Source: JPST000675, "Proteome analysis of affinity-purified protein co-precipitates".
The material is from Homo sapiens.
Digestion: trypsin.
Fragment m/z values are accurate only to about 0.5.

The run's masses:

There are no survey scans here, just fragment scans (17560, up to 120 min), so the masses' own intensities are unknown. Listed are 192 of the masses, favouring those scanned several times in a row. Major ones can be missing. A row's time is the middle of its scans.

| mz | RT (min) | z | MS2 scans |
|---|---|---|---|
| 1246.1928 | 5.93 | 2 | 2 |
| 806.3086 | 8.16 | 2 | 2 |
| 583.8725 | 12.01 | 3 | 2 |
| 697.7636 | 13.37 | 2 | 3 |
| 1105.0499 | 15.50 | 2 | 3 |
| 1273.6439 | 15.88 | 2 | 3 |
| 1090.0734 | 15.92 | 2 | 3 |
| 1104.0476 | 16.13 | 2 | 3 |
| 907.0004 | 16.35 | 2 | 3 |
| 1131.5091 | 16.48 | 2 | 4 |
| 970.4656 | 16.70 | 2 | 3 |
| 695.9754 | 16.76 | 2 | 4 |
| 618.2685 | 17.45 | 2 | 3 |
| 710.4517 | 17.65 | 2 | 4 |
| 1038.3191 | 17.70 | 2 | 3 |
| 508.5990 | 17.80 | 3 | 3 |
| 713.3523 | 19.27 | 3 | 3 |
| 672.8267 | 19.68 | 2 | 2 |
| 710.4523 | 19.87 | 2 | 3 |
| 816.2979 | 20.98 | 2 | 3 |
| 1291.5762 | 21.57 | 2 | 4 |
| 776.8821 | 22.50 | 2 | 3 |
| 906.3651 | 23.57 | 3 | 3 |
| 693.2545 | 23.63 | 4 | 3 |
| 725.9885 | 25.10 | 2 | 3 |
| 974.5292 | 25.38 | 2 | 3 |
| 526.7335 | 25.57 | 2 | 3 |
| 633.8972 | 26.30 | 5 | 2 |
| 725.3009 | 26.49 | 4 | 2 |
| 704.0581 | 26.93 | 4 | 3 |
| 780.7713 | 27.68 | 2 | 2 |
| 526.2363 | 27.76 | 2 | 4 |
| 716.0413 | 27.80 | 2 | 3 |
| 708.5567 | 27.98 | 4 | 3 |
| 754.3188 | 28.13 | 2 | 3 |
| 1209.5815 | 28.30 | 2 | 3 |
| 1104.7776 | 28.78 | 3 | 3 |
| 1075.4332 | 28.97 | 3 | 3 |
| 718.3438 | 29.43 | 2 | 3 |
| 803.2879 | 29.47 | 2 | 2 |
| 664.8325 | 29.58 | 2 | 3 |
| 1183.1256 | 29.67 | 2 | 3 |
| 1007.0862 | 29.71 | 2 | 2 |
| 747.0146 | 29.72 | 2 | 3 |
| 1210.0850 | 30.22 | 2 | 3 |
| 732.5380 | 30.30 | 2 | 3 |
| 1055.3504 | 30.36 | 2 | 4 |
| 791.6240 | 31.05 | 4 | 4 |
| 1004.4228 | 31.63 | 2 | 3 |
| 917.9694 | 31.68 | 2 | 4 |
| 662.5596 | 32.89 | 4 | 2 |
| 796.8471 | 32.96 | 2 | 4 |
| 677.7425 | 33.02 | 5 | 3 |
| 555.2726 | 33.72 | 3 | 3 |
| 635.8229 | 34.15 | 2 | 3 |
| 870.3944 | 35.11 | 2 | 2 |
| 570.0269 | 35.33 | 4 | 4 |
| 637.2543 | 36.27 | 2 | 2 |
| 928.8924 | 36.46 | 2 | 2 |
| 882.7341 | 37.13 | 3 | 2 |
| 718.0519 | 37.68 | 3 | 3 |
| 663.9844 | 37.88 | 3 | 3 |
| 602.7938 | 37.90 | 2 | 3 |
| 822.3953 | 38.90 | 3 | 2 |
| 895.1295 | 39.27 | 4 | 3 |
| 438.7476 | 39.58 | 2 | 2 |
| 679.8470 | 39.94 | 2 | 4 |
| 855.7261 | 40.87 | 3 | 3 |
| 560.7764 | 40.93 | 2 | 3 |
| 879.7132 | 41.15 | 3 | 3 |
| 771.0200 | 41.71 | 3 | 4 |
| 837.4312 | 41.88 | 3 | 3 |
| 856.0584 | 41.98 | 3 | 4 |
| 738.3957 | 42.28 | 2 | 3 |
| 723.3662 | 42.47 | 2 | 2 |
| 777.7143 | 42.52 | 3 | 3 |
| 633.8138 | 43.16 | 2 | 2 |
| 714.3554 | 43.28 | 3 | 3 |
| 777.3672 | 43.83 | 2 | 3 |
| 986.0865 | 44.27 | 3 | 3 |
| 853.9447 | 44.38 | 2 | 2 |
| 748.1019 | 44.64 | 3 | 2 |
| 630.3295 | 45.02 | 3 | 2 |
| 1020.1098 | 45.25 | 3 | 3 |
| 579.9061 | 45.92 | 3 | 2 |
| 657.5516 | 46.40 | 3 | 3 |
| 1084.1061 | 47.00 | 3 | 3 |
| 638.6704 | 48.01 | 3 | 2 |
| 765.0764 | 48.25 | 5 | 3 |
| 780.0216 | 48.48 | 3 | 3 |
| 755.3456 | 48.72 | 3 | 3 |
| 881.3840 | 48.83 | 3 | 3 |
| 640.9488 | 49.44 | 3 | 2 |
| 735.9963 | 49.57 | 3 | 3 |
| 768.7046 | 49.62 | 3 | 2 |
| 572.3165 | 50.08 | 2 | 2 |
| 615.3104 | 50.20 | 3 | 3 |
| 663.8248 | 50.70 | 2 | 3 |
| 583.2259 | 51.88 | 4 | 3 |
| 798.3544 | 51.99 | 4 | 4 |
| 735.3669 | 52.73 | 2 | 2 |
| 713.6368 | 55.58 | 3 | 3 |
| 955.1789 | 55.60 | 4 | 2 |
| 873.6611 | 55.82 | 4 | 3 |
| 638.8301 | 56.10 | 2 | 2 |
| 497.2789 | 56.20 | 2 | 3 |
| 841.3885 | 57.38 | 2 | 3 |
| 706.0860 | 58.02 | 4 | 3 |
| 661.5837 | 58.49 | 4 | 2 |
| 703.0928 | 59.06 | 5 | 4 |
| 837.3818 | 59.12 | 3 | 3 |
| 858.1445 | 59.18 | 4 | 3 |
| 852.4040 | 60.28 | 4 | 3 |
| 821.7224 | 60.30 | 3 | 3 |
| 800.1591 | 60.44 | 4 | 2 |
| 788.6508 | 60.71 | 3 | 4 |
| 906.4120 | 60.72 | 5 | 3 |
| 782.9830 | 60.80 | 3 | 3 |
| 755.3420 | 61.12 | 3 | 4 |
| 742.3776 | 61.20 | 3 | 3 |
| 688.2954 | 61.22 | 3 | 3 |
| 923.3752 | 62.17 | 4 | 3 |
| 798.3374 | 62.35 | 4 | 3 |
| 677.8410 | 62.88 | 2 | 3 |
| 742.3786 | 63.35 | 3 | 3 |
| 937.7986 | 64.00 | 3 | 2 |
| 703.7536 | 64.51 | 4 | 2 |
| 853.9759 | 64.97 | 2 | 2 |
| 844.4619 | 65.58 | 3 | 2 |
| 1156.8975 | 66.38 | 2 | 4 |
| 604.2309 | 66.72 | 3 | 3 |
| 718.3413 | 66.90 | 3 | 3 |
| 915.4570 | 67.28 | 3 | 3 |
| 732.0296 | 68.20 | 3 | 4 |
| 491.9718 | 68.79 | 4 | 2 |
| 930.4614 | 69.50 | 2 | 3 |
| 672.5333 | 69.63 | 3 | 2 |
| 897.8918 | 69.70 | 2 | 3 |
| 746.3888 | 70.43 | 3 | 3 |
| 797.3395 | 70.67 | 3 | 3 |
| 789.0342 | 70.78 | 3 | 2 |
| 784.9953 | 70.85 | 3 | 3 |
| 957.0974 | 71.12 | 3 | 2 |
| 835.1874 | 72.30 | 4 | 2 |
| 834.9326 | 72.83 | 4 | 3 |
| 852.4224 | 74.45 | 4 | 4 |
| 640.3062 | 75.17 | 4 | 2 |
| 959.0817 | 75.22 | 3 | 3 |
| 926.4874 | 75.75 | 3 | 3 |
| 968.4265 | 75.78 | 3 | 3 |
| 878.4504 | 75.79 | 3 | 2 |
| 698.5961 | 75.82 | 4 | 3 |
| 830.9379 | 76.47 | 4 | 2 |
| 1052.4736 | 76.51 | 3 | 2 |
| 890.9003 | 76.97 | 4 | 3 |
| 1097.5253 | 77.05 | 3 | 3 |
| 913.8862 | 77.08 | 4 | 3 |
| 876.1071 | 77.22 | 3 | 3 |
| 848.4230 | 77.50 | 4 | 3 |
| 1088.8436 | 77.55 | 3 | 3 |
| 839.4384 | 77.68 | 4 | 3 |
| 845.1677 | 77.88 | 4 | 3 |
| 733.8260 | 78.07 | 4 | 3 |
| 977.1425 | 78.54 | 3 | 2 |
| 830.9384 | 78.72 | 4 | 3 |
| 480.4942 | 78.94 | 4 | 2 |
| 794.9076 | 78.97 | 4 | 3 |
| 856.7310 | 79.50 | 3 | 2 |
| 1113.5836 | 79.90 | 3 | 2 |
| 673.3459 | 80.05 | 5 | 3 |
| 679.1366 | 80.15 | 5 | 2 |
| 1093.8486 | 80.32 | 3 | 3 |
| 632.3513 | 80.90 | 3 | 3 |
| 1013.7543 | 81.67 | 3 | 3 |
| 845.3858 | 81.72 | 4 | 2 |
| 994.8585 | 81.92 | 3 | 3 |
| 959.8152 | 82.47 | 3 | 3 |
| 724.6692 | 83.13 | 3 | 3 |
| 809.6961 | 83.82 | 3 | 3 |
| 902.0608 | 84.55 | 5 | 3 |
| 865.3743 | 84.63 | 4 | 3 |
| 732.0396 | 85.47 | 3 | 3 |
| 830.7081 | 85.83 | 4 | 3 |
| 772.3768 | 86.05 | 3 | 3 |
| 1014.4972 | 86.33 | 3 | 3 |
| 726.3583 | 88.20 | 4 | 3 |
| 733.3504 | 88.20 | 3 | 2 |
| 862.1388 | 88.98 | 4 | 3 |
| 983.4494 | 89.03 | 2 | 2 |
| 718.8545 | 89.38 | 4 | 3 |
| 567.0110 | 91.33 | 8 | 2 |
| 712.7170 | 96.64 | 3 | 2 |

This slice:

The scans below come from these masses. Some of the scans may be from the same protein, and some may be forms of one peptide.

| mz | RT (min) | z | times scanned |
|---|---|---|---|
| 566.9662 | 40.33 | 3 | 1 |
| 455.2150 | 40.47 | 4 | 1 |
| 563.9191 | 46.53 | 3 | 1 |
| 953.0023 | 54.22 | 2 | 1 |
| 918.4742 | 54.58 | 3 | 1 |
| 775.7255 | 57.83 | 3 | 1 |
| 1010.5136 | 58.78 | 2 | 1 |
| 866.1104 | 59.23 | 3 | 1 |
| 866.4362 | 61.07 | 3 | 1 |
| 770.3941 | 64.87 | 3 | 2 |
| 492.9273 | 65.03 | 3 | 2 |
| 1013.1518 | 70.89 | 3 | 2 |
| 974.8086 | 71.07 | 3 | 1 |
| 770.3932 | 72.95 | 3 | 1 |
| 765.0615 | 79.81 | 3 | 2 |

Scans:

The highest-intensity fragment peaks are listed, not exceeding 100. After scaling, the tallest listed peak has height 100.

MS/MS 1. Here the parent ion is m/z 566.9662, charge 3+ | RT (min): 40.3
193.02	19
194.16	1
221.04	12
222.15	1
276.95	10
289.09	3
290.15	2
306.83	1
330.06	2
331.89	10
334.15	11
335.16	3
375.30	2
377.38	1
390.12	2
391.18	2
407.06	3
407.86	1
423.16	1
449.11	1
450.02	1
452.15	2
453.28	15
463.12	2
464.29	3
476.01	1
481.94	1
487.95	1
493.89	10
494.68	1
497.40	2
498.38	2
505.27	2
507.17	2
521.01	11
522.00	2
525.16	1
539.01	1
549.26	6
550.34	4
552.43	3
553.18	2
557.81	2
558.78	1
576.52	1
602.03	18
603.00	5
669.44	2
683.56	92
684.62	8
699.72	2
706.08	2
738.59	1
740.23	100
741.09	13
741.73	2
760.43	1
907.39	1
Annotation: y7(2+) = 452.15, y9(2+) = 552.43, y10(2+) = 602.03, y11(2+) = 683.56, y12(3+) = 493.89, b2 = 221.04, b3 = 334.15, b4 = 497.40, a2 = 193.02, y6 or y12(2+) = 740.23
Assignment: GYIYVEAYKQTHVK
Confidence: 99%
From: Transcription elongation factor SPT5 (SUPT5H, O00267)

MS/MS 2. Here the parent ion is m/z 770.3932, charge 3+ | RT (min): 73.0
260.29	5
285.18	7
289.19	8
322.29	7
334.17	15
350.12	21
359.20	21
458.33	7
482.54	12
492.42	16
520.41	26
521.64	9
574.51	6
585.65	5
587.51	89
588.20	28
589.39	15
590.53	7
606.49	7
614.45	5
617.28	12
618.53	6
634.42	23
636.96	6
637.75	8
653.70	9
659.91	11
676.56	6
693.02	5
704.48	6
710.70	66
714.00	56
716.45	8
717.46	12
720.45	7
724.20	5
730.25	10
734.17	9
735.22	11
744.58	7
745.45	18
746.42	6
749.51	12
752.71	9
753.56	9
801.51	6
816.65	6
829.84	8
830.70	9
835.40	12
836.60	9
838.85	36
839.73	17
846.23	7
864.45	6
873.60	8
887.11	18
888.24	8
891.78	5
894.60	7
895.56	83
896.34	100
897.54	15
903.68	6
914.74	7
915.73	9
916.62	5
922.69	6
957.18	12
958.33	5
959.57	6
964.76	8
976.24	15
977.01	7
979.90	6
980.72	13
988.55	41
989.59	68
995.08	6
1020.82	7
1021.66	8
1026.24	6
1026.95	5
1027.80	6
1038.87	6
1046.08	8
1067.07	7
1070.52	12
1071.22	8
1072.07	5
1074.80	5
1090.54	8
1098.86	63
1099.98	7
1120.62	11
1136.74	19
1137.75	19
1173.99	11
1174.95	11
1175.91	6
Annotation: y2 = 260.29, y3 = 359.20, y7 = 835.40, y8(2+) = 482.54, y10(2+) = 587.51, y11(2+) = 636.96, y12(2+) = 710.70, y14(2+) = 838.85, y15(2+) = 895.56, y16(2+) = 988.55, y17(2+) = 1070.52, y17(3+) = 714.00, y18(2+) = 1098.86, b3 = 334.17, b4 = 520.41, b5 = 634.42, b9 = 1136.74, b16(2+) = 976.24, b6-NH3 = 745.45, b5-NH3 or b10(2+) = 617.28, b6-NH3 iso1 = 746.42
Assignment: LGYWNQQM[Oxidation]VPIKEMTDVLK
Confidence: 99%
From: Transcription elongation factor SPT5 (SUPT5H, O00267)

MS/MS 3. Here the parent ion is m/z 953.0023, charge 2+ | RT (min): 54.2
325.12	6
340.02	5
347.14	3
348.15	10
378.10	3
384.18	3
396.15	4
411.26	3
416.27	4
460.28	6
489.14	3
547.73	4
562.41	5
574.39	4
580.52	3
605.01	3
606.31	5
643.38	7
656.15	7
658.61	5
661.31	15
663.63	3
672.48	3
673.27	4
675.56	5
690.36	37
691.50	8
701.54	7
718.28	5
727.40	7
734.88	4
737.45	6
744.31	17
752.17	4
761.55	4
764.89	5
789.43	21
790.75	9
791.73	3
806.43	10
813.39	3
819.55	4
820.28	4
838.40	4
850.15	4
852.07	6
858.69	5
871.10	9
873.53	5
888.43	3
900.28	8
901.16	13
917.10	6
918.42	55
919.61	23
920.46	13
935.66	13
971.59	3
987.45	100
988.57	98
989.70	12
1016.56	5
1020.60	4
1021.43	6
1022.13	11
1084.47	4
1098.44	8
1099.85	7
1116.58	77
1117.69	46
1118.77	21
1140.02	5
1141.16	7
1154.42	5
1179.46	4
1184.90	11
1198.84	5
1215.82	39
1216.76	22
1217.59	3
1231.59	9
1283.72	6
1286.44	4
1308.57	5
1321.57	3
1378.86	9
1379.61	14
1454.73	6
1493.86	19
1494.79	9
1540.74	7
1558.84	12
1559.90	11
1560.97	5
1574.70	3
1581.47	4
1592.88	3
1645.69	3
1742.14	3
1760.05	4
Annotation: y3 = 347.14, y4 = 460.28, y6 = 675.56, y9 = 987.45, y10 = 1116.58, y11 = 1215.82, y12 = 1378.86, y13 = 1493.86, y14 = 1592.88, b6 = 690.36, b7 = 789.43, b8 = 918.42, b14 = 1558.84, b15 = 1645.69, y8-NH3 = 873.53, b6-H2O = 672.48, b6-NH3 = 673.27, b8-H2O = 900.28, b10-H2O = 1084.47, b14-H2O = 1540.74, a4 = 384.18, a7 = 761.55, b6 iso1 = 691.50, b8 iso1 = 919.61, y10 iso1 = 1117.69, y11 iso1 = 1216.76, y13 iso1 = 1494.79, b14 iso1 = 1559.90
Assignment: IAQVDYVEPSQNTISLK
Confidence: 99%
From: Transcription elongation factor SPT5 (SUPT5H, O00267)

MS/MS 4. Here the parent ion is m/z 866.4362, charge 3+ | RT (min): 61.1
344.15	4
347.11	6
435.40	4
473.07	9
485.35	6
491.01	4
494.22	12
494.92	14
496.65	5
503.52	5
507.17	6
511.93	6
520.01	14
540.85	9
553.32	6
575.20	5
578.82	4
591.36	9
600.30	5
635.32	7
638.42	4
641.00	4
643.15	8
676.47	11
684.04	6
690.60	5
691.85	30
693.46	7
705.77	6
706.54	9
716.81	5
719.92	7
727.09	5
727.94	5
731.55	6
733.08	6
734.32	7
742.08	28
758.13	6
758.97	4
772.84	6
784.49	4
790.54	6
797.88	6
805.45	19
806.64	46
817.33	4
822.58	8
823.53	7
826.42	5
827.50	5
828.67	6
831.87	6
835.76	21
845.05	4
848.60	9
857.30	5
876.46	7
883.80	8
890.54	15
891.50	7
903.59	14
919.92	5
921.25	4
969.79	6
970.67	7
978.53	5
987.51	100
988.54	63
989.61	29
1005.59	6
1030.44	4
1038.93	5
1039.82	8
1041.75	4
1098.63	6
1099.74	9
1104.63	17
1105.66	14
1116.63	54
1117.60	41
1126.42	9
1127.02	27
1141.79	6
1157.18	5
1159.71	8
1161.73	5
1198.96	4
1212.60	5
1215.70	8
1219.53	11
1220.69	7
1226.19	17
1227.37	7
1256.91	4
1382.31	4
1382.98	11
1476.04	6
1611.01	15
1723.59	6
Against scan 3, the neutral mass is about 692.30 Da heavier. Recurring here: scan 3's y9, y10 and y11. Moved by the same mass: scan 3's b8 to 1611.01 (b14 here).
Annotation: y8 = 890.54, y9 = 987.51, y10 = 1116.63, y11 = 1215.70, b7 = 805.45, b8 = 876.46, b9 = 1005.59, b10 = 1104.63, b11 = 1219.53, b12(2+) = 691.85, b14 = 1611.01, b20(2+) = 1126.42, b22(2+) = 1226.19, y10-H2O = 1098.63, y10-NH3 = 1099.74, y9(2+) or b9-H2O(2+) = 494.22, y8 iso1 = 891.50, y9 iso1 = 988.54, b10 iso1 = 1105.66, y10 iso1 = 1117.60, b11 iso1 = 1220.69
Assignment: GIYKDDIAQ[Deamidated]VDYVEPSQNTISLK
Confidence: 65%
From: Transcription elongation factor SPT5 (SUPT5H, O00267), if the peptide is right

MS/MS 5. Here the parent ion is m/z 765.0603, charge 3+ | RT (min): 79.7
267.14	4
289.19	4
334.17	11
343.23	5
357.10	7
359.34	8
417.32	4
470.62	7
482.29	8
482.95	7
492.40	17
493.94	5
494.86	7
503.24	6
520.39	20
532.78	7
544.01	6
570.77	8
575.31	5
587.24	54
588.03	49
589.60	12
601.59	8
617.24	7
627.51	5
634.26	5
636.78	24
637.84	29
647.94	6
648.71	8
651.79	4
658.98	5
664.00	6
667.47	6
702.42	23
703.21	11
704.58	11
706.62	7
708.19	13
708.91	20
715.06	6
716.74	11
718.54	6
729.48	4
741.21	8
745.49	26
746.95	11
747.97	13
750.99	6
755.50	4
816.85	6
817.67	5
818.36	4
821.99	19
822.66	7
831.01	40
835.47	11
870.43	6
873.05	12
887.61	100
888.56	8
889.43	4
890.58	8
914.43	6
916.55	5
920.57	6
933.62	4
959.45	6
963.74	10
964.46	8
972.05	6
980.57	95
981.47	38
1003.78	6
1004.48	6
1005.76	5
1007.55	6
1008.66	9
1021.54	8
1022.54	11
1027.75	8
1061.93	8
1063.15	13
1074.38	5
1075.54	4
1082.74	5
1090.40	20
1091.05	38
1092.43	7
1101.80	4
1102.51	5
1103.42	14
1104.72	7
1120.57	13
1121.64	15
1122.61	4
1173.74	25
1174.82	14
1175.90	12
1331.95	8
Compared with scan 2, this peptide measures about 16.00 Da lighter. Recurring here: that scan's b3, b4, b5, y3, y7, y8(2+), y10(2+) and y11(2+). Moved by the same mass, divided by the ion's charge: that scan's b9 to 1120.57, y12(2+) to 702.42, y15(2+) to 887.61, y16(2+) to 980.57, y18(2+) to 1091.05.
Annotation: y3 = 359.34, y5 = 575.31, y6 = 706.62, y7 = 835.47, y8 = 963.74, y8(2+) = 482.29, y10 = 1173.74, y10(2+) = 587.24, y11(2+) = 636.78, y12(2+) = 702.42, y15(2+) = 887.61, y16(2+) = 980.57, y18(2+) = 1091.05, b3 = 334.17, b4 = 520.39, b5 = 634.26, b7 = 890.58, b8 = 1021.54, b9 = 1120.57, b6-NH3 = 745.49, b8-NH3 = 1004.48, b17-H2O(2+) = 1008.66, a4 = 492.40, y10 iso1 = 1174.82
Assignment: LGYWNQQMVPIKEMTDVLK
Confidence: 99%
From: Transcription elongation factor SPT5 (SUPT5H, O00267)

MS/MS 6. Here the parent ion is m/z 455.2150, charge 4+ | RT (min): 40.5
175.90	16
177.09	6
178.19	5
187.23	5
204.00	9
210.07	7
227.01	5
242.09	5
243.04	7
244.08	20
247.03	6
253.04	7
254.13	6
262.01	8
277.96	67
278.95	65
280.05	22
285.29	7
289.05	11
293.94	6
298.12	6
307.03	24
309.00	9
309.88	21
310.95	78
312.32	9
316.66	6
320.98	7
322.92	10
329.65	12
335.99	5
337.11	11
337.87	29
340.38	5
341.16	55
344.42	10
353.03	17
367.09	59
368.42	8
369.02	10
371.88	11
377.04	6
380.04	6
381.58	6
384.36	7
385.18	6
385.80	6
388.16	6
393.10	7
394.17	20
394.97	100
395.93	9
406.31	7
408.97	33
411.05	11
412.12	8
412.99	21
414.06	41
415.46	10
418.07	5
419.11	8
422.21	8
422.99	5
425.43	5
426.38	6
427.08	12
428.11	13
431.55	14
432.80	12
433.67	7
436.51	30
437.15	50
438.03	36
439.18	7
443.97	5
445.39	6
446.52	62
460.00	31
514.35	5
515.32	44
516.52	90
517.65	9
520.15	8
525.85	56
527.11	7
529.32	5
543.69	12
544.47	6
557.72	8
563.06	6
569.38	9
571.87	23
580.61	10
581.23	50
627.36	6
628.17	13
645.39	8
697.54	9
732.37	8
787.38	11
Annotation: y3 = 406.31, y4 = 569.38, y5 = 732.37, y7(2+) = 460.00, y8(2+) = 516.52, y9(2+) = 581.23, y10(2+) = 645.39, y12(3+) = 525.85, b2 = 244.08, b4 = 529.32, b5(2+) = 329.65, b6 = 787.38, b6(2+) = 394.17, b9(2+) = 543.69
Assignment: DQREEELGEYYMKK
Confidence: 99%
From: Transcription elongation factor SPT5 (SUPT5H, O00267)

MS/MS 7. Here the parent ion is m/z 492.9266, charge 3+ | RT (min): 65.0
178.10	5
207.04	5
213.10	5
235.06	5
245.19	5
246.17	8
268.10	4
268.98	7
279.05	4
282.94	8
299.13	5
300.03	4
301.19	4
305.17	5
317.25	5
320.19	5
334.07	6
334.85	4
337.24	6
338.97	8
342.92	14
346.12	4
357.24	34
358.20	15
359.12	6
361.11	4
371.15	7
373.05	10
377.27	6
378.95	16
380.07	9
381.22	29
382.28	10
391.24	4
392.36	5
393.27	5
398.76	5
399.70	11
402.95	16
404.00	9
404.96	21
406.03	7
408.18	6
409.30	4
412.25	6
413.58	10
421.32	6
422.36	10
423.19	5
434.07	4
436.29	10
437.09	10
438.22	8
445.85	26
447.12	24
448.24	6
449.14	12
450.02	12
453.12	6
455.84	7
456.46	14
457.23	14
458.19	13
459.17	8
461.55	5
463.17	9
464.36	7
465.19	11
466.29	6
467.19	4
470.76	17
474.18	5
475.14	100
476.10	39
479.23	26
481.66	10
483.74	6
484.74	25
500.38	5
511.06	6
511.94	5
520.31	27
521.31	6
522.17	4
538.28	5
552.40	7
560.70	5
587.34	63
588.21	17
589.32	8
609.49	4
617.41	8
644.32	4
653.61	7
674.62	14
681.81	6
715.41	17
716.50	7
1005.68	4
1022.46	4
Compared with scan 5, this peptide measures about 816.40 Da lighter. Recurring here: that scan's b4. Moved by the same mass, divided by the ion's charge: scan 5's y10 to 357.24 (y3 here), y15(2+) to 479.23 (y8(2+) here).
Annotation: y3 = 357.24, y4 = 456.46, y5 = 587.34, y6 = 715.41, y7(2+) = 422.36, y8(2+) = 479.23, b4 = 520.31, b7(2+) = 445.85, b4 iso1 = 521.31, y5 iso1 = 588.21, y6 iso1 = 716.50
Assignment: LGYWNQQMVPIK
Confidence: 99%
From: Transcription elongation factor SPT5 (SUPT5H, O00267)

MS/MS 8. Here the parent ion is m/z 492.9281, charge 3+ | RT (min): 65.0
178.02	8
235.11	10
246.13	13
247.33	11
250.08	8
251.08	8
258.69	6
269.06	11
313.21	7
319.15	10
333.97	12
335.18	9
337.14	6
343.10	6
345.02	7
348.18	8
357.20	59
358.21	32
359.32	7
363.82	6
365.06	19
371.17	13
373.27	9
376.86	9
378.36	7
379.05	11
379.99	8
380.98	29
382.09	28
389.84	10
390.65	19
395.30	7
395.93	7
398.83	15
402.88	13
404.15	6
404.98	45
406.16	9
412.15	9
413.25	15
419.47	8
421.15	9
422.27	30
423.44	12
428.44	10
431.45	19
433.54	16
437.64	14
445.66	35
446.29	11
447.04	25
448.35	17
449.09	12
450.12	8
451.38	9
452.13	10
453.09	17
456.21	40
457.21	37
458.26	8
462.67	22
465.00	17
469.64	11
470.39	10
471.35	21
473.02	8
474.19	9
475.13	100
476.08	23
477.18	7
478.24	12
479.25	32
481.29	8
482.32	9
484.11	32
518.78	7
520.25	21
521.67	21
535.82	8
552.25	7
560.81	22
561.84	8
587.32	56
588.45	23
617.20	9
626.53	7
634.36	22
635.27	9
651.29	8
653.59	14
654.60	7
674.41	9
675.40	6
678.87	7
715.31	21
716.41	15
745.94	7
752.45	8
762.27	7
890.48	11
Same precursor as scan 7 and at about the same time. Shared peaks include that scan's b4, b7(2+), y3, y4, y5, y6, y7(2+) and y8(2+).
Annotation: y3 = 357.20, y4 = 456.21, y5 = 587.32, y6 = 715.31, y7(2+) = 422.27, y8(2+) = 479.25, b4 = 520.25, b5 = 634.36, b6 = 762.27, b7 = 890.48, b7(2+) = 445.66, b9(2+) = 560.81, y5 iso1 = 588.45, b5 iso1 = 635.27
Assignment: LGYWNQQMVPIK
Confidence: 99%
From: Transcription elongation factor SPT5 (SUPT5H, O00267)

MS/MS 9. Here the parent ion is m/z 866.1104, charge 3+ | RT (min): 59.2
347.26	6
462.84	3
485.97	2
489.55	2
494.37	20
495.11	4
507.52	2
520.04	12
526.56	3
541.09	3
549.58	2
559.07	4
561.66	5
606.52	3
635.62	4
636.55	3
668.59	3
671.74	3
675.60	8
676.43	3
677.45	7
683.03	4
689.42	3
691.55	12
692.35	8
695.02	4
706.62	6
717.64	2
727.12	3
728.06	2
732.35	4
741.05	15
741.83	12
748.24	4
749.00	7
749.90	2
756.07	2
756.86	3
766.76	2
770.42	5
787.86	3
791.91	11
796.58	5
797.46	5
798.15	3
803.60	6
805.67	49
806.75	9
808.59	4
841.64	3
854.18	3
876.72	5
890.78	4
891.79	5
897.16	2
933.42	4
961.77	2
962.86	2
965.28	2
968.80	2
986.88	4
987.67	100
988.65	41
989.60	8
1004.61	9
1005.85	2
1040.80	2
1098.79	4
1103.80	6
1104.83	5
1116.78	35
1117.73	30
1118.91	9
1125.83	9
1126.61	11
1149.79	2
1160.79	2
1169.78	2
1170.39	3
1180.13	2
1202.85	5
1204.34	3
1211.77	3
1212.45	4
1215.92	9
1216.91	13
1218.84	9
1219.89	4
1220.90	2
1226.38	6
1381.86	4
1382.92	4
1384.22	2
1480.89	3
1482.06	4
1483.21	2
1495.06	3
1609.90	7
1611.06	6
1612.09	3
Against scan 3, the neutral mass is about 691.32 Da heavier. The peaks in common include that scan's y6, y9, y10 and y11. Moved by the same mass: scan 3's b6 to 1381.86 (b12 here), b7 to 1480.89 (b13 here), b8 to 1609.90 (b14 here).
Annotation: y5 = 561.66, y6 = 675.60, y7 = 803.60, y8 = 890.78, y9 = 987.67, y10 = 1116.78, y11 = 1215.92, b8 = 876.72, b9 = 1004.61, b10 = 1103.80, b11 = 1218.84, b12 = 1381.86, b12(2+) = 691.55, b13 = 1480.89, b13(2+) = 741.05, b14 = 1609.90, b15(2+) = 854.18, b17(2+) = 961.77, b20(2+) = 1125.83, y10-H2O = 1098.79, b22-H2O(2+) = 1216.91, b7 or b14(2+) = 805.67, y6 iso1 = 676.43, y9 iso1 = 988.65, b10 iso1 = 1104.83, y10 iso1 = 1117.73, b11 iso1 = 1219.89, b14 iso1 = 1611.06
Assignment: GIYKDDIAQVDYVEPSQNTISLK
Confidence: 99%
From: Transcription elongation factor SPT5 (SUPT5H, O00267)

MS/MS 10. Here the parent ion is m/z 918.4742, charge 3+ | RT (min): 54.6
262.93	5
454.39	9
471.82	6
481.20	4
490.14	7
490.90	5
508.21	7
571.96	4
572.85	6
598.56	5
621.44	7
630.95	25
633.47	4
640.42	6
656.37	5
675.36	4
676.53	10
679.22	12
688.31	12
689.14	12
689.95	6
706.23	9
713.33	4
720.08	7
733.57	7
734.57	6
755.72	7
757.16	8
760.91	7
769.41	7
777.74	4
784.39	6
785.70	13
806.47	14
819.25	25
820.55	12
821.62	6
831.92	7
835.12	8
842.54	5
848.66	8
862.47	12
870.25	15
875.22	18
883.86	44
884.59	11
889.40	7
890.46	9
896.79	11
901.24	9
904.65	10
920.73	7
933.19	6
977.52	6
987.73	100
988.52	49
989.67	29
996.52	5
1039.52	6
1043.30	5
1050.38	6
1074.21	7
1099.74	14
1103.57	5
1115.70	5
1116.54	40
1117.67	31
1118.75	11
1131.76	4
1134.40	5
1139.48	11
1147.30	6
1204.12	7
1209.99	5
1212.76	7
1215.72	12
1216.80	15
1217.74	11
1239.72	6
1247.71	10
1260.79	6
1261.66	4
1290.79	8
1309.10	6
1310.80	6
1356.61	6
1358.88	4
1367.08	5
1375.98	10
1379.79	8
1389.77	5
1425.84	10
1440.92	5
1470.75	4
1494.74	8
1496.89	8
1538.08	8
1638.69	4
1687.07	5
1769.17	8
Relative to scan 9, this peptide measures about 157.09 Da heavier. Shared peaks include scan 9's y6, y8, y9, y10 and y11. Shifted by that mass, divided by the ion's charge: that scan's b10 to 1260.79 (b11 here), b11 to 1375.98 (b12 here), b13(2+) to 819.25 (b14(2+) here), b20(2+) to 1204.12 (b21(2+) here).
Annotation: y6 = 675.36, y8 = 890.46, y9 = 987.73, y10 = 1116.54, y11 = 1215.72, y16(2+) = 896.79, b6 = 733.57, b7 = 848.66, b11 = 1260.79, b11(2+) = 630.95, b12 = 1375.98, b12(2+) = 688.31, b14(2+) = 819.25, b15(2+) = 883.86, b21(2+) = 1204.12, b22(2+) = 1247.71, b23(3+) = 870.25, y10-NH3 = 1099.74, b15-H2O(2+) = 875.22, a7 = 820.55, y10 iso1 = 1117.67, b11 iso1 = 1261.66
Assignment: RGIYKDDIAQ[Deamidated]VDYVEPSQNTISLK
Confidence: 75%
Competing matches: RGIYKDDIAQVDYVEPSQN[Deamidated]TISLK, 5%
The doubt is over which residue is modified.
From: Transcription elongation factor SPT5 (SUPT5H, O00267)

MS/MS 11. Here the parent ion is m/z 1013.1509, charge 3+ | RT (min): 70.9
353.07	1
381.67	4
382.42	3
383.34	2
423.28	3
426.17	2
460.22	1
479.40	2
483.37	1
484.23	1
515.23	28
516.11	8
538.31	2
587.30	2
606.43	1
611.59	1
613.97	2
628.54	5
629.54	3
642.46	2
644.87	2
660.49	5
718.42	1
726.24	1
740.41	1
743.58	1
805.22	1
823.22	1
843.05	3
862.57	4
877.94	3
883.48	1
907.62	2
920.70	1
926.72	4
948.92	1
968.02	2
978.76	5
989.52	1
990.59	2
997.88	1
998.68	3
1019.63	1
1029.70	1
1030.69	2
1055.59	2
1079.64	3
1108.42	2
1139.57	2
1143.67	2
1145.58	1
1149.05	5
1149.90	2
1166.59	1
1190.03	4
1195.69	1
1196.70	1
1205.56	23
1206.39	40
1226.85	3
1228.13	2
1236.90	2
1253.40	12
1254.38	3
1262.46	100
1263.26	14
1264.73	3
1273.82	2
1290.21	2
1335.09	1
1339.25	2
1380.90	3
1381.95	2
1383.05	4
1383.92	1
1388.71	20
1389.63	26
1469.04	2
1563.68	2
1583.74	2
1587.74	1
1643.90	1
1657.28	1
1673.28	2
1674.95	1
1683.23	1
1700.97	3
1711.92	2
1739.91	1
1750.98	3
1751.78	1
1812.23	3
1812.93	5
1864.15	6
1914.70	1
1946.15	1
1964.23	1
Annotation: y5 = 515.23, y6 = 628.54, y11 = 1226.85, y11(2+) = 613.97, y20(2+) = 1079.64, y22(2+) = 1190.03, y26(2+) = 1383.05, b7 = 660.49, b16 = 1583.74, b22(2+) = 1149.05, b23(2+) = 1205.56, b24(2+) = 1262.46, b27(2+) = 1388.71, y18-H2O(2+) = 998.68, b7-H2O = 642.46, b9-H2O = 862.57, b24-H2O(2+) = 1253.40, y5 iso1 = 516.11
Assignment: SSVGETVYGGSDELSDDITQQQLLPGVKD
Confidence: 90%
From: Transcription elongation factor SPT5 (SUPT5H, O00267)

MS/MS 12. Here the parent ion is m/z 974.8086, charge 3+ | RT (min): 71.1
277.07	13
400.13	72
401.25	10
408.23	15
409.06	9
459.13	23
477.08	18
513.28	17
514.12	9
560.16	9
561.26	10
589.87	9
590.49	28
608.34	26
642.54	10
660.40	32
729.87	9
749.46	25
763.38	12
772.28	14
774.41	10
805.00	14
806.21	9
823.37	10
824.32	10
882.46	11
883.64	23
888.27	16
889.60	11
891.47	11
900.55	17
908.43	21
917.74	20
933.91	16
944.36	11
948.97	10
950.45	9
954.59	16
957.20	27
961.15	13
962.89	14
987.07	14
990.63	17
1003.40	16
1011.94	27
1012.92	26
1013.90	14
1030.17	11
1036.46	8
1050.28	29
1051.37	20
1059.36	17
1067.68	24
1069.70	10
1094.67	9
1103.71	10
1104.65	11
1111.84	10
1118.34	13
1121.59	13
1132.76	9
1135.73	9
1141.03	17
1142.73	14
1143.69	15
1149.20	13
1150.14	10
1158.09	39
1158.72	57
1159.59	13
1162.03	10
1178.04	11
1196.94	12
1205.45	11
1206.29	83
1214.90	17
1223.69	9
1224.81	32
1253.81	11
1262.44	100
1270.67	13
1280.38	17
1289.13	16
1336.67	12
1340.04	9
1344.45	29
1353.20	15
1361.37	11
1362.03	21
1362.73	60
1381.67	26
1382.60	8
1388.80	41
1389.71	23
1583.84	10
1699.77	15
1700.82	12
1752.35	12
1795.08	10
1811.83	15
Against scan 11, the neutral mass is about 115.03 Da lighter. Shared peaks include scan 11's b7, b16, b22(2+), b24(2+) and b27(2+). Moved by the same mass: scan 11's y5 to 400.13 (y4 here), y6 to 513.28 (y5 here), y11 to 1111.84 (y10 here).
Annotation: y4 = 400.13, y5 = 513.28, y8 = 882.46, y10 = 1111.84, y11 = 1224.81, b6 = 561.26, b7 = 660.40, b8 = 823.37, b14 = 1381.67, b16 = 1583.84, b18 = 1811.83, b19(2+) = 957.20, b22(2+) = 1149.20, b24(2+) = 1262.44, b27(2+) = 1388.80, y10-NH3 = 1094.67, b12-H2O = 1121.59, y4 iso1 = 401.25, b14 iso1 = 1382.60
Assignment: SSVGETVYGGSDELSDDITQQQLLPGVK
Confidence: 90%
From: Transcription elongation factor SPT5 (SUPT5H, O00267)

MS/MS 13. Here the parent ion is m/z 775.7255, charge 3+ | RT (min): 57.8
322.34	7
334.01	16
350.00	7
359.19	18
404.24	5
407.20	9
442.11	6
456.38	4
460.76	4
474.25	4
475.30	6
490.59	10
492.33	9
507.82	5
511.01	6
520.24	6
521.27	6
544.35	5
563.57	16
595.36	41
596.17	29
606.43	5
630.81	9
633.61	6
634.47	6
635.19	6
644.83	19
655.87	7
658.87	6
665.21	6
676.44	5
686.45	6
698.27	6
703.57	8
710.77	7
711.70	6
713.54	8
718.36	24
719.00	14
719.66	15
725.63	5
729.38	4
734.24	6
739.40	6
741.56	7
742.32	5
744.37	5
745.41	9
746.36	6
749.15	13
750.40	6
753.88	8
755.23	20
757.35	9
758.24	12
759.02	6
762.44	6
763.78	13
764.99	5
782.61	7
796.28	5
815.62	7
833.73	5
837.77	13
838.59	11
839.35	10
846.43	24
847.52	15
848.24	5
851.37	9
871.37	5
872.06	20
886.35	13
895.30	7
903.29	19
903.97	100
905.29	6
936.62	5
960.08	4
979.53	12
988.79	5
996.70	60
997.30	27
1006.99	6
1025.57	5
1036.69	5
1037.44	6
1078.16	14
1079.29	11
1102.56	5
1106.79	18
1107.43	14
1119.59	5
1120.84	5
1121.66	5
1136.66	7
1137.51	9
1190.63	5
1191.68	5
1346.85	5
Against scan 2, this peptide measures about 16.00 Da heavier. Shared peaks include scan 2's b3, b4 and y3. Shifted by that mass, divided by the ion's charge: scan 2's y7 to 851.37, y10(2+) to 595.36, y11(2+) to 644.83, y12(2+) to 718.36, y14(2+) to 846.43.
Annotation: y3 = 359.19, y4 = 474.25, y7 = 851.37, y8 = 979.53, y10(2+) = 595.36, y11(2+) = 644.83, y12(2+) = 718.36, y14(2+) = 846.43, y15(2+) = 903.29, y16(2+) = 996.70, y17(2+) = 1078.16, y18(2+) = 1106.79, b3 = 334.01, b4 = 520.24, b6 = 762.44, b8 = 1037.44
Assignment: LGYWNQQM[Oxidation]VPIKEM[Oxidation]TDVLK
Confidence: 99%
From: Transcription elongation factor SPT5 (SUPT5H, O00267)

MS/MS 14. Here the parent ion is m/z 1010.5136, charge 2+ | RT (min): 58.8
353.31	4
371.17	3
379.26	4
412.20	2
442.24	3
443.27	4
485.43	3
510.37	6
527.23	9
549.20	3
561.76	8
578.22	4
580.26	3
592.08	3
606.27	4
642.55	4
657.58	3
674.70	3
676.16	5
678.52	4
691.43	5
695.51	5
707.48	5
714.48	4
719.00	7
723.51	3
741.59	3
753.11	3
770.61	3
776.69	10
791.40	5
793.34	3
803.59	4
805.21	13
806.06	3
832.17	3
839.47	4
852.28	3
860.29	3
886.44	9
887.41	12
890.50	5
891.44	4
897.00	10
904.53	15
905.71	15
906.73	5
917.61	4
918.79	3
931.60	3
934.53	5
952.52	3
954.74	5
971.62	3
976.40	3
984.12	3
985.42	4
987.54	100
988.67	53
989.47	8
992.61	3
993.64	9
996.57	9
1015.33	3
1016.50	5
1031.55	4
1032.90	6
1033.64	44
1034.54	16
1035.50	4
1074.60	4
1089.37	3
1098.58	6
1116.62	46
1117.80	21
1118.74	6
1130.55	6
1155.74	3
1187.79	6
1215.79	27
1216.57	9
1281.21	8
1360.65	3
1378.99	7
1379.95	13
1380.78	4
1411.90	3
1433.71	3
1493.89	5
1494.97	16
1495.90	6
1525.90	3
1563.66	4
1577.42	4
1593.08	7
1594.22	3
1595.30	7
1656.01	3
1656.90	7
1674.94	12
Compared with scan 3, the neutral mass is about 115.02 Da heavier. Recurring here: that scan's y9, y10, y11 and y13. Shifted by that mass: scan 3's b6 to 805.21 (b7 here), b7 to 904.53 (b8 here), b8 to 1033.64 (b9 here).
Annotation: y7 = 803.59, y8 = 890.50, y9 = 987.54, y10 = 1116.62, y11 = 1215.79, y13 = 1493.89, b5 = 527.23, b6 = 642.55, b7 = 805.21, b8 = 904.53, b9 = 1033.64, b10 = 1130.55, y4-NH3 = 443.27, y10-H2O = 1098.58, b5-NH3 = 510.37, b8-H2O = 886.44, b8-NH3 = 887.41, b9-NH3 = 1016.50, b15-H2O = 1656.01, b15-NH3 = 1656.90, b7 iso1 = 806.06, y9 iso1 = 988.67, b9 iso1 = 1034.54, y10 iso1 = 1117.80
Assignment: DIAQVDYVEPSQNTISLK
Confidence: 99%
From: Transcription elongation factor SPT5 (SUPT5H, O00267)

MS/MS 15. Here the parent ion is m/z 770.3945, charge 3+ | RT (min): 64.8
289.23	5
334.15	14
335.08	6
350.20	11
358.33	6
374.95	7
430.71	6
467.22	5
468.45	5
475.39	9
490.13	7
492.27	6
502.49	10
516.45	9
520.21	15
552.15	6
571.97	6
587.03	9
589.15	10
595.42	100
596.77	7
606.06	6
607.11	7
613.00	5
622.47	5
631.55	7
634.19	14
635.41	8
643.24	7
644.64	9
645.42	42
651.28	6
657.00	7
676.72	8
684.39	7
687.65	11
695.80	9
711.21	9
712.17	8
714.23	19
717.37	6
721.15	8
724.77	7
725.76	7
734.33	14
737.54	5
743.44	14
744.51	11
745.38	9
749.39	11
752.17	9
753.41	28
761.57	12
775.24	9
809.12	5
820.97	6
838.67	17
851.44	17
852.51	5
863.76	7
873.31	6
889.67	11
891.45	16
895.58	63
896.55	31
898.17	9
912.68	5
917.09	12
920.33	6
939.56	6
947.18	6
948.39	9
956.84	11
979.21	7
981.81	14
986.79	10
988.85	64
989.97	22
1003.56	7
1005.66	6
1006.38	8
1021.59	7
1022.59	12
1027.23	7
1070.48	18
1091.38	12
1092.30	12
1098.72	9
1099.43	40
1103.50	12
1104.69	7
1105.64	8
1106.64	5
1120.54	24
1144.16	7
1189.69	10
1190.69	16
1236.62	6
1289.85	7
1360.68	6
The same precursor as scan 2, but 8 min earlier. A modification may sit on another residue here, which would move the fragments between the two sites. Recurring here: scan 2's b3, b4, b5, y14(2+), y15(2+), y16(2+), y17(2+) and y18(2+).
Annotation: y7 = 851.44, y10 = 1189.69, y10(2+) = 595.42, y14(2+) = 838.67, y15(2+) = 895.58, y16(2+) = 988.85, y17(2+) = 1070.48, y18(2+) = 1098.72, b3 = 334.15, b4 = 520.21, b5 = 634.19, b8 = 1021.59, b9 = 1120.54, b7-NH3 = 873.31, a6 = 734.33, y7 iso1 = 852.51
Assignment: LGYWNQQMVPIKEM[Oxidation]TDVLK
Confidence: 99%
From: Transcription elongation factor SPT5 (SUPT5H, O00267)

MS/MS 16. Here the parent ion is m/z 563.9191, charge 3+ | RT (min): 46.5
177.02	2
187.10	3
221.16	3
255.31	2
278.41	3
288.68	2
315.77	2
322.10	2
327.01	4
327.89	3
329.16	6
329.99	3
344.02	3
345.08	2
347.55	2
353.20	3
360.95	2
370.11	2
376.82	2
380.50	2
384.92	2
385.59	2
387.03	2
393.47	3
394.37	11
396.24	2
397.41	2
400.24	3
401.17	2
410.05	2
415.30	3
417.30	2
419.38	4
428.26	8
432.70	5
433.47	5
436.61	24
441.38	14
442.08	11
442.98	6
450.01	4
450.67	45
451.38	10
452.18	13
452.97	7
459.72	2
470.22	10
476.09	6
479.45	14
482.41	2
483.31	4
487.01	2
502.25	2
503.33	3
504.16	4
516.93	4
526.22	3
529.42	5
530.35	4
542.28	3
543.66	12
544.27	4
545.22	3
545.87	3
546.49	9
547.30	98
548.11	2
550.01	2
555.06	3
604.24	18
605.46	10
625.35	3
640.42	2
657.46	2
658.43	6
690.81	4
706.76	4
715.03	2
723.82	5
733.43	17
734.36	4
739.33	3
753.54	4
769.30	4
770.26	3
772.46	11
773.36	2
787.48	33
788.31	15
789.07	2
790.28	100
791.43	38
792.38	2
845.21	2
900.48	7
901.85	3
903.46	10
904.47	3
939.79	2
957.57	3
Against scan 6, this peptide measures about 128.10 Da lighter. Recurring here: that scan's b4, b6, b6(2+) and b9(2+). Moved by the same mass, divided by the ion's charge: that scan's y4 to 441.38 (y3 here), y5 to 604.24 (y4 here), y8(2+) to 452.18 (y7(2+) here).
Annotation: y3 = 441.38, y4 = 604.24, y5 = 733.43, y6 = 790.28, y7 = 903.46, y7(2+) = 452.18, b3 = 400.24, b4 = 529.42, b5 = 658.43, b6 = 787.48, b6(2+) = 394.37, b7 = 900.48, b7(2+) = 450.67, b8 = 957.57, b8(2+) = 479.45, b9(2+) = 543.66, b12(2+) = 772.46, b7-H2O(2+) = 442.08, b8-H2O(2+) = 470.22, y5 iso1 = 734.36, b6 iso1 = 788.31, y6 iso1 = 791.43, y7 iso1 = 904.47
Assignment: DQREEELGEYYMK
Confidence: 99%
From: Transcription elongation factor SPT5 (SUPT5H, O00267)

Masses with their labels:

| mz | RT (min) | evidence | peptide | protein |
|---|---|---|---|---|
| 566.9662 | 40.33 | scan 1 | GYIYVEAYKQTHVK | SUPT5H |
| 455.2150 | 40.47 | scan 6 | DQREEELGEYYMKK | SUPT5H |
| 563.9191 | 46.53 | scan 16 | DQREEELGEYYMK | SUPT5H |
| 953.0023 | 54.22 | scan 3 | IAQVDYVEPSQNTISLK | SUPT5H |
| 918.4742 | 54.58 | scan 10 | RGIYKDDIAQ[Deamidated]VDYVEPSQNTISLK (site uncertain) | SUPT5H |
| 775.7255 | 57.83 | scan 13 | LGYWNQQM[Oxidation]VPIKEM[Oxidation]TDVLK | SUPT5H |
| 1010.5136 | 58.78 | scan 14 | DIAQVDYVEPSQNTISLK | SUPT5H |
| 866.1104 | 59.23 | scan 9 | GIYKDDIAQVDYVEPSQNTISLK | SUPT5H |
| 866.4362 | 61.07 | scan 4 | GIYKDDIAQ[Deamidated]VDYVEPSQNTISLK (uncertain) | SUPT5H, if the peptide is right |
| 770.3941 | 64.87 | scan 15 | LGYWNQQMVPIKEM[Oxidation]TDVLK | SUPT5H |
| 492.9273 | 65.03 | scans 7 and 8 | LGYWNQQMVPIK | SUPT5H |
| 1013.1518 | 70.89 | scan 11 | SSVGETVYGGSDELSDDITQQQLLPGVKD | SUPT5H |
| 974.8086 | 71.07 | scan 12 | SSVGETVYGGSDELSDDITQQQLLPGVK | SUPT5H |
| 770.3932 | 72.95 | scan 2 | LGYWNQQM[Oxidation]VPIKEMTDVLK | SUPT5H |
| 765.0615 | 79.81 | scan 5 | LGYWNQQMVPIKEMTDVLK | SUPT5H |

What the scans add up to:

- Scans 1, 2, 3, 5, 6, 7, 8, 9, 10, 11, 12, 13, 14, 15 and 16: 11 peptides of Transcription elongation factor SPT5 (SUPT5H, O00267). These scans cover residues 131-144, 148-176, 223-236, 247-265 and 283-306 of its 1087 residues. Scan 4 may belong here too.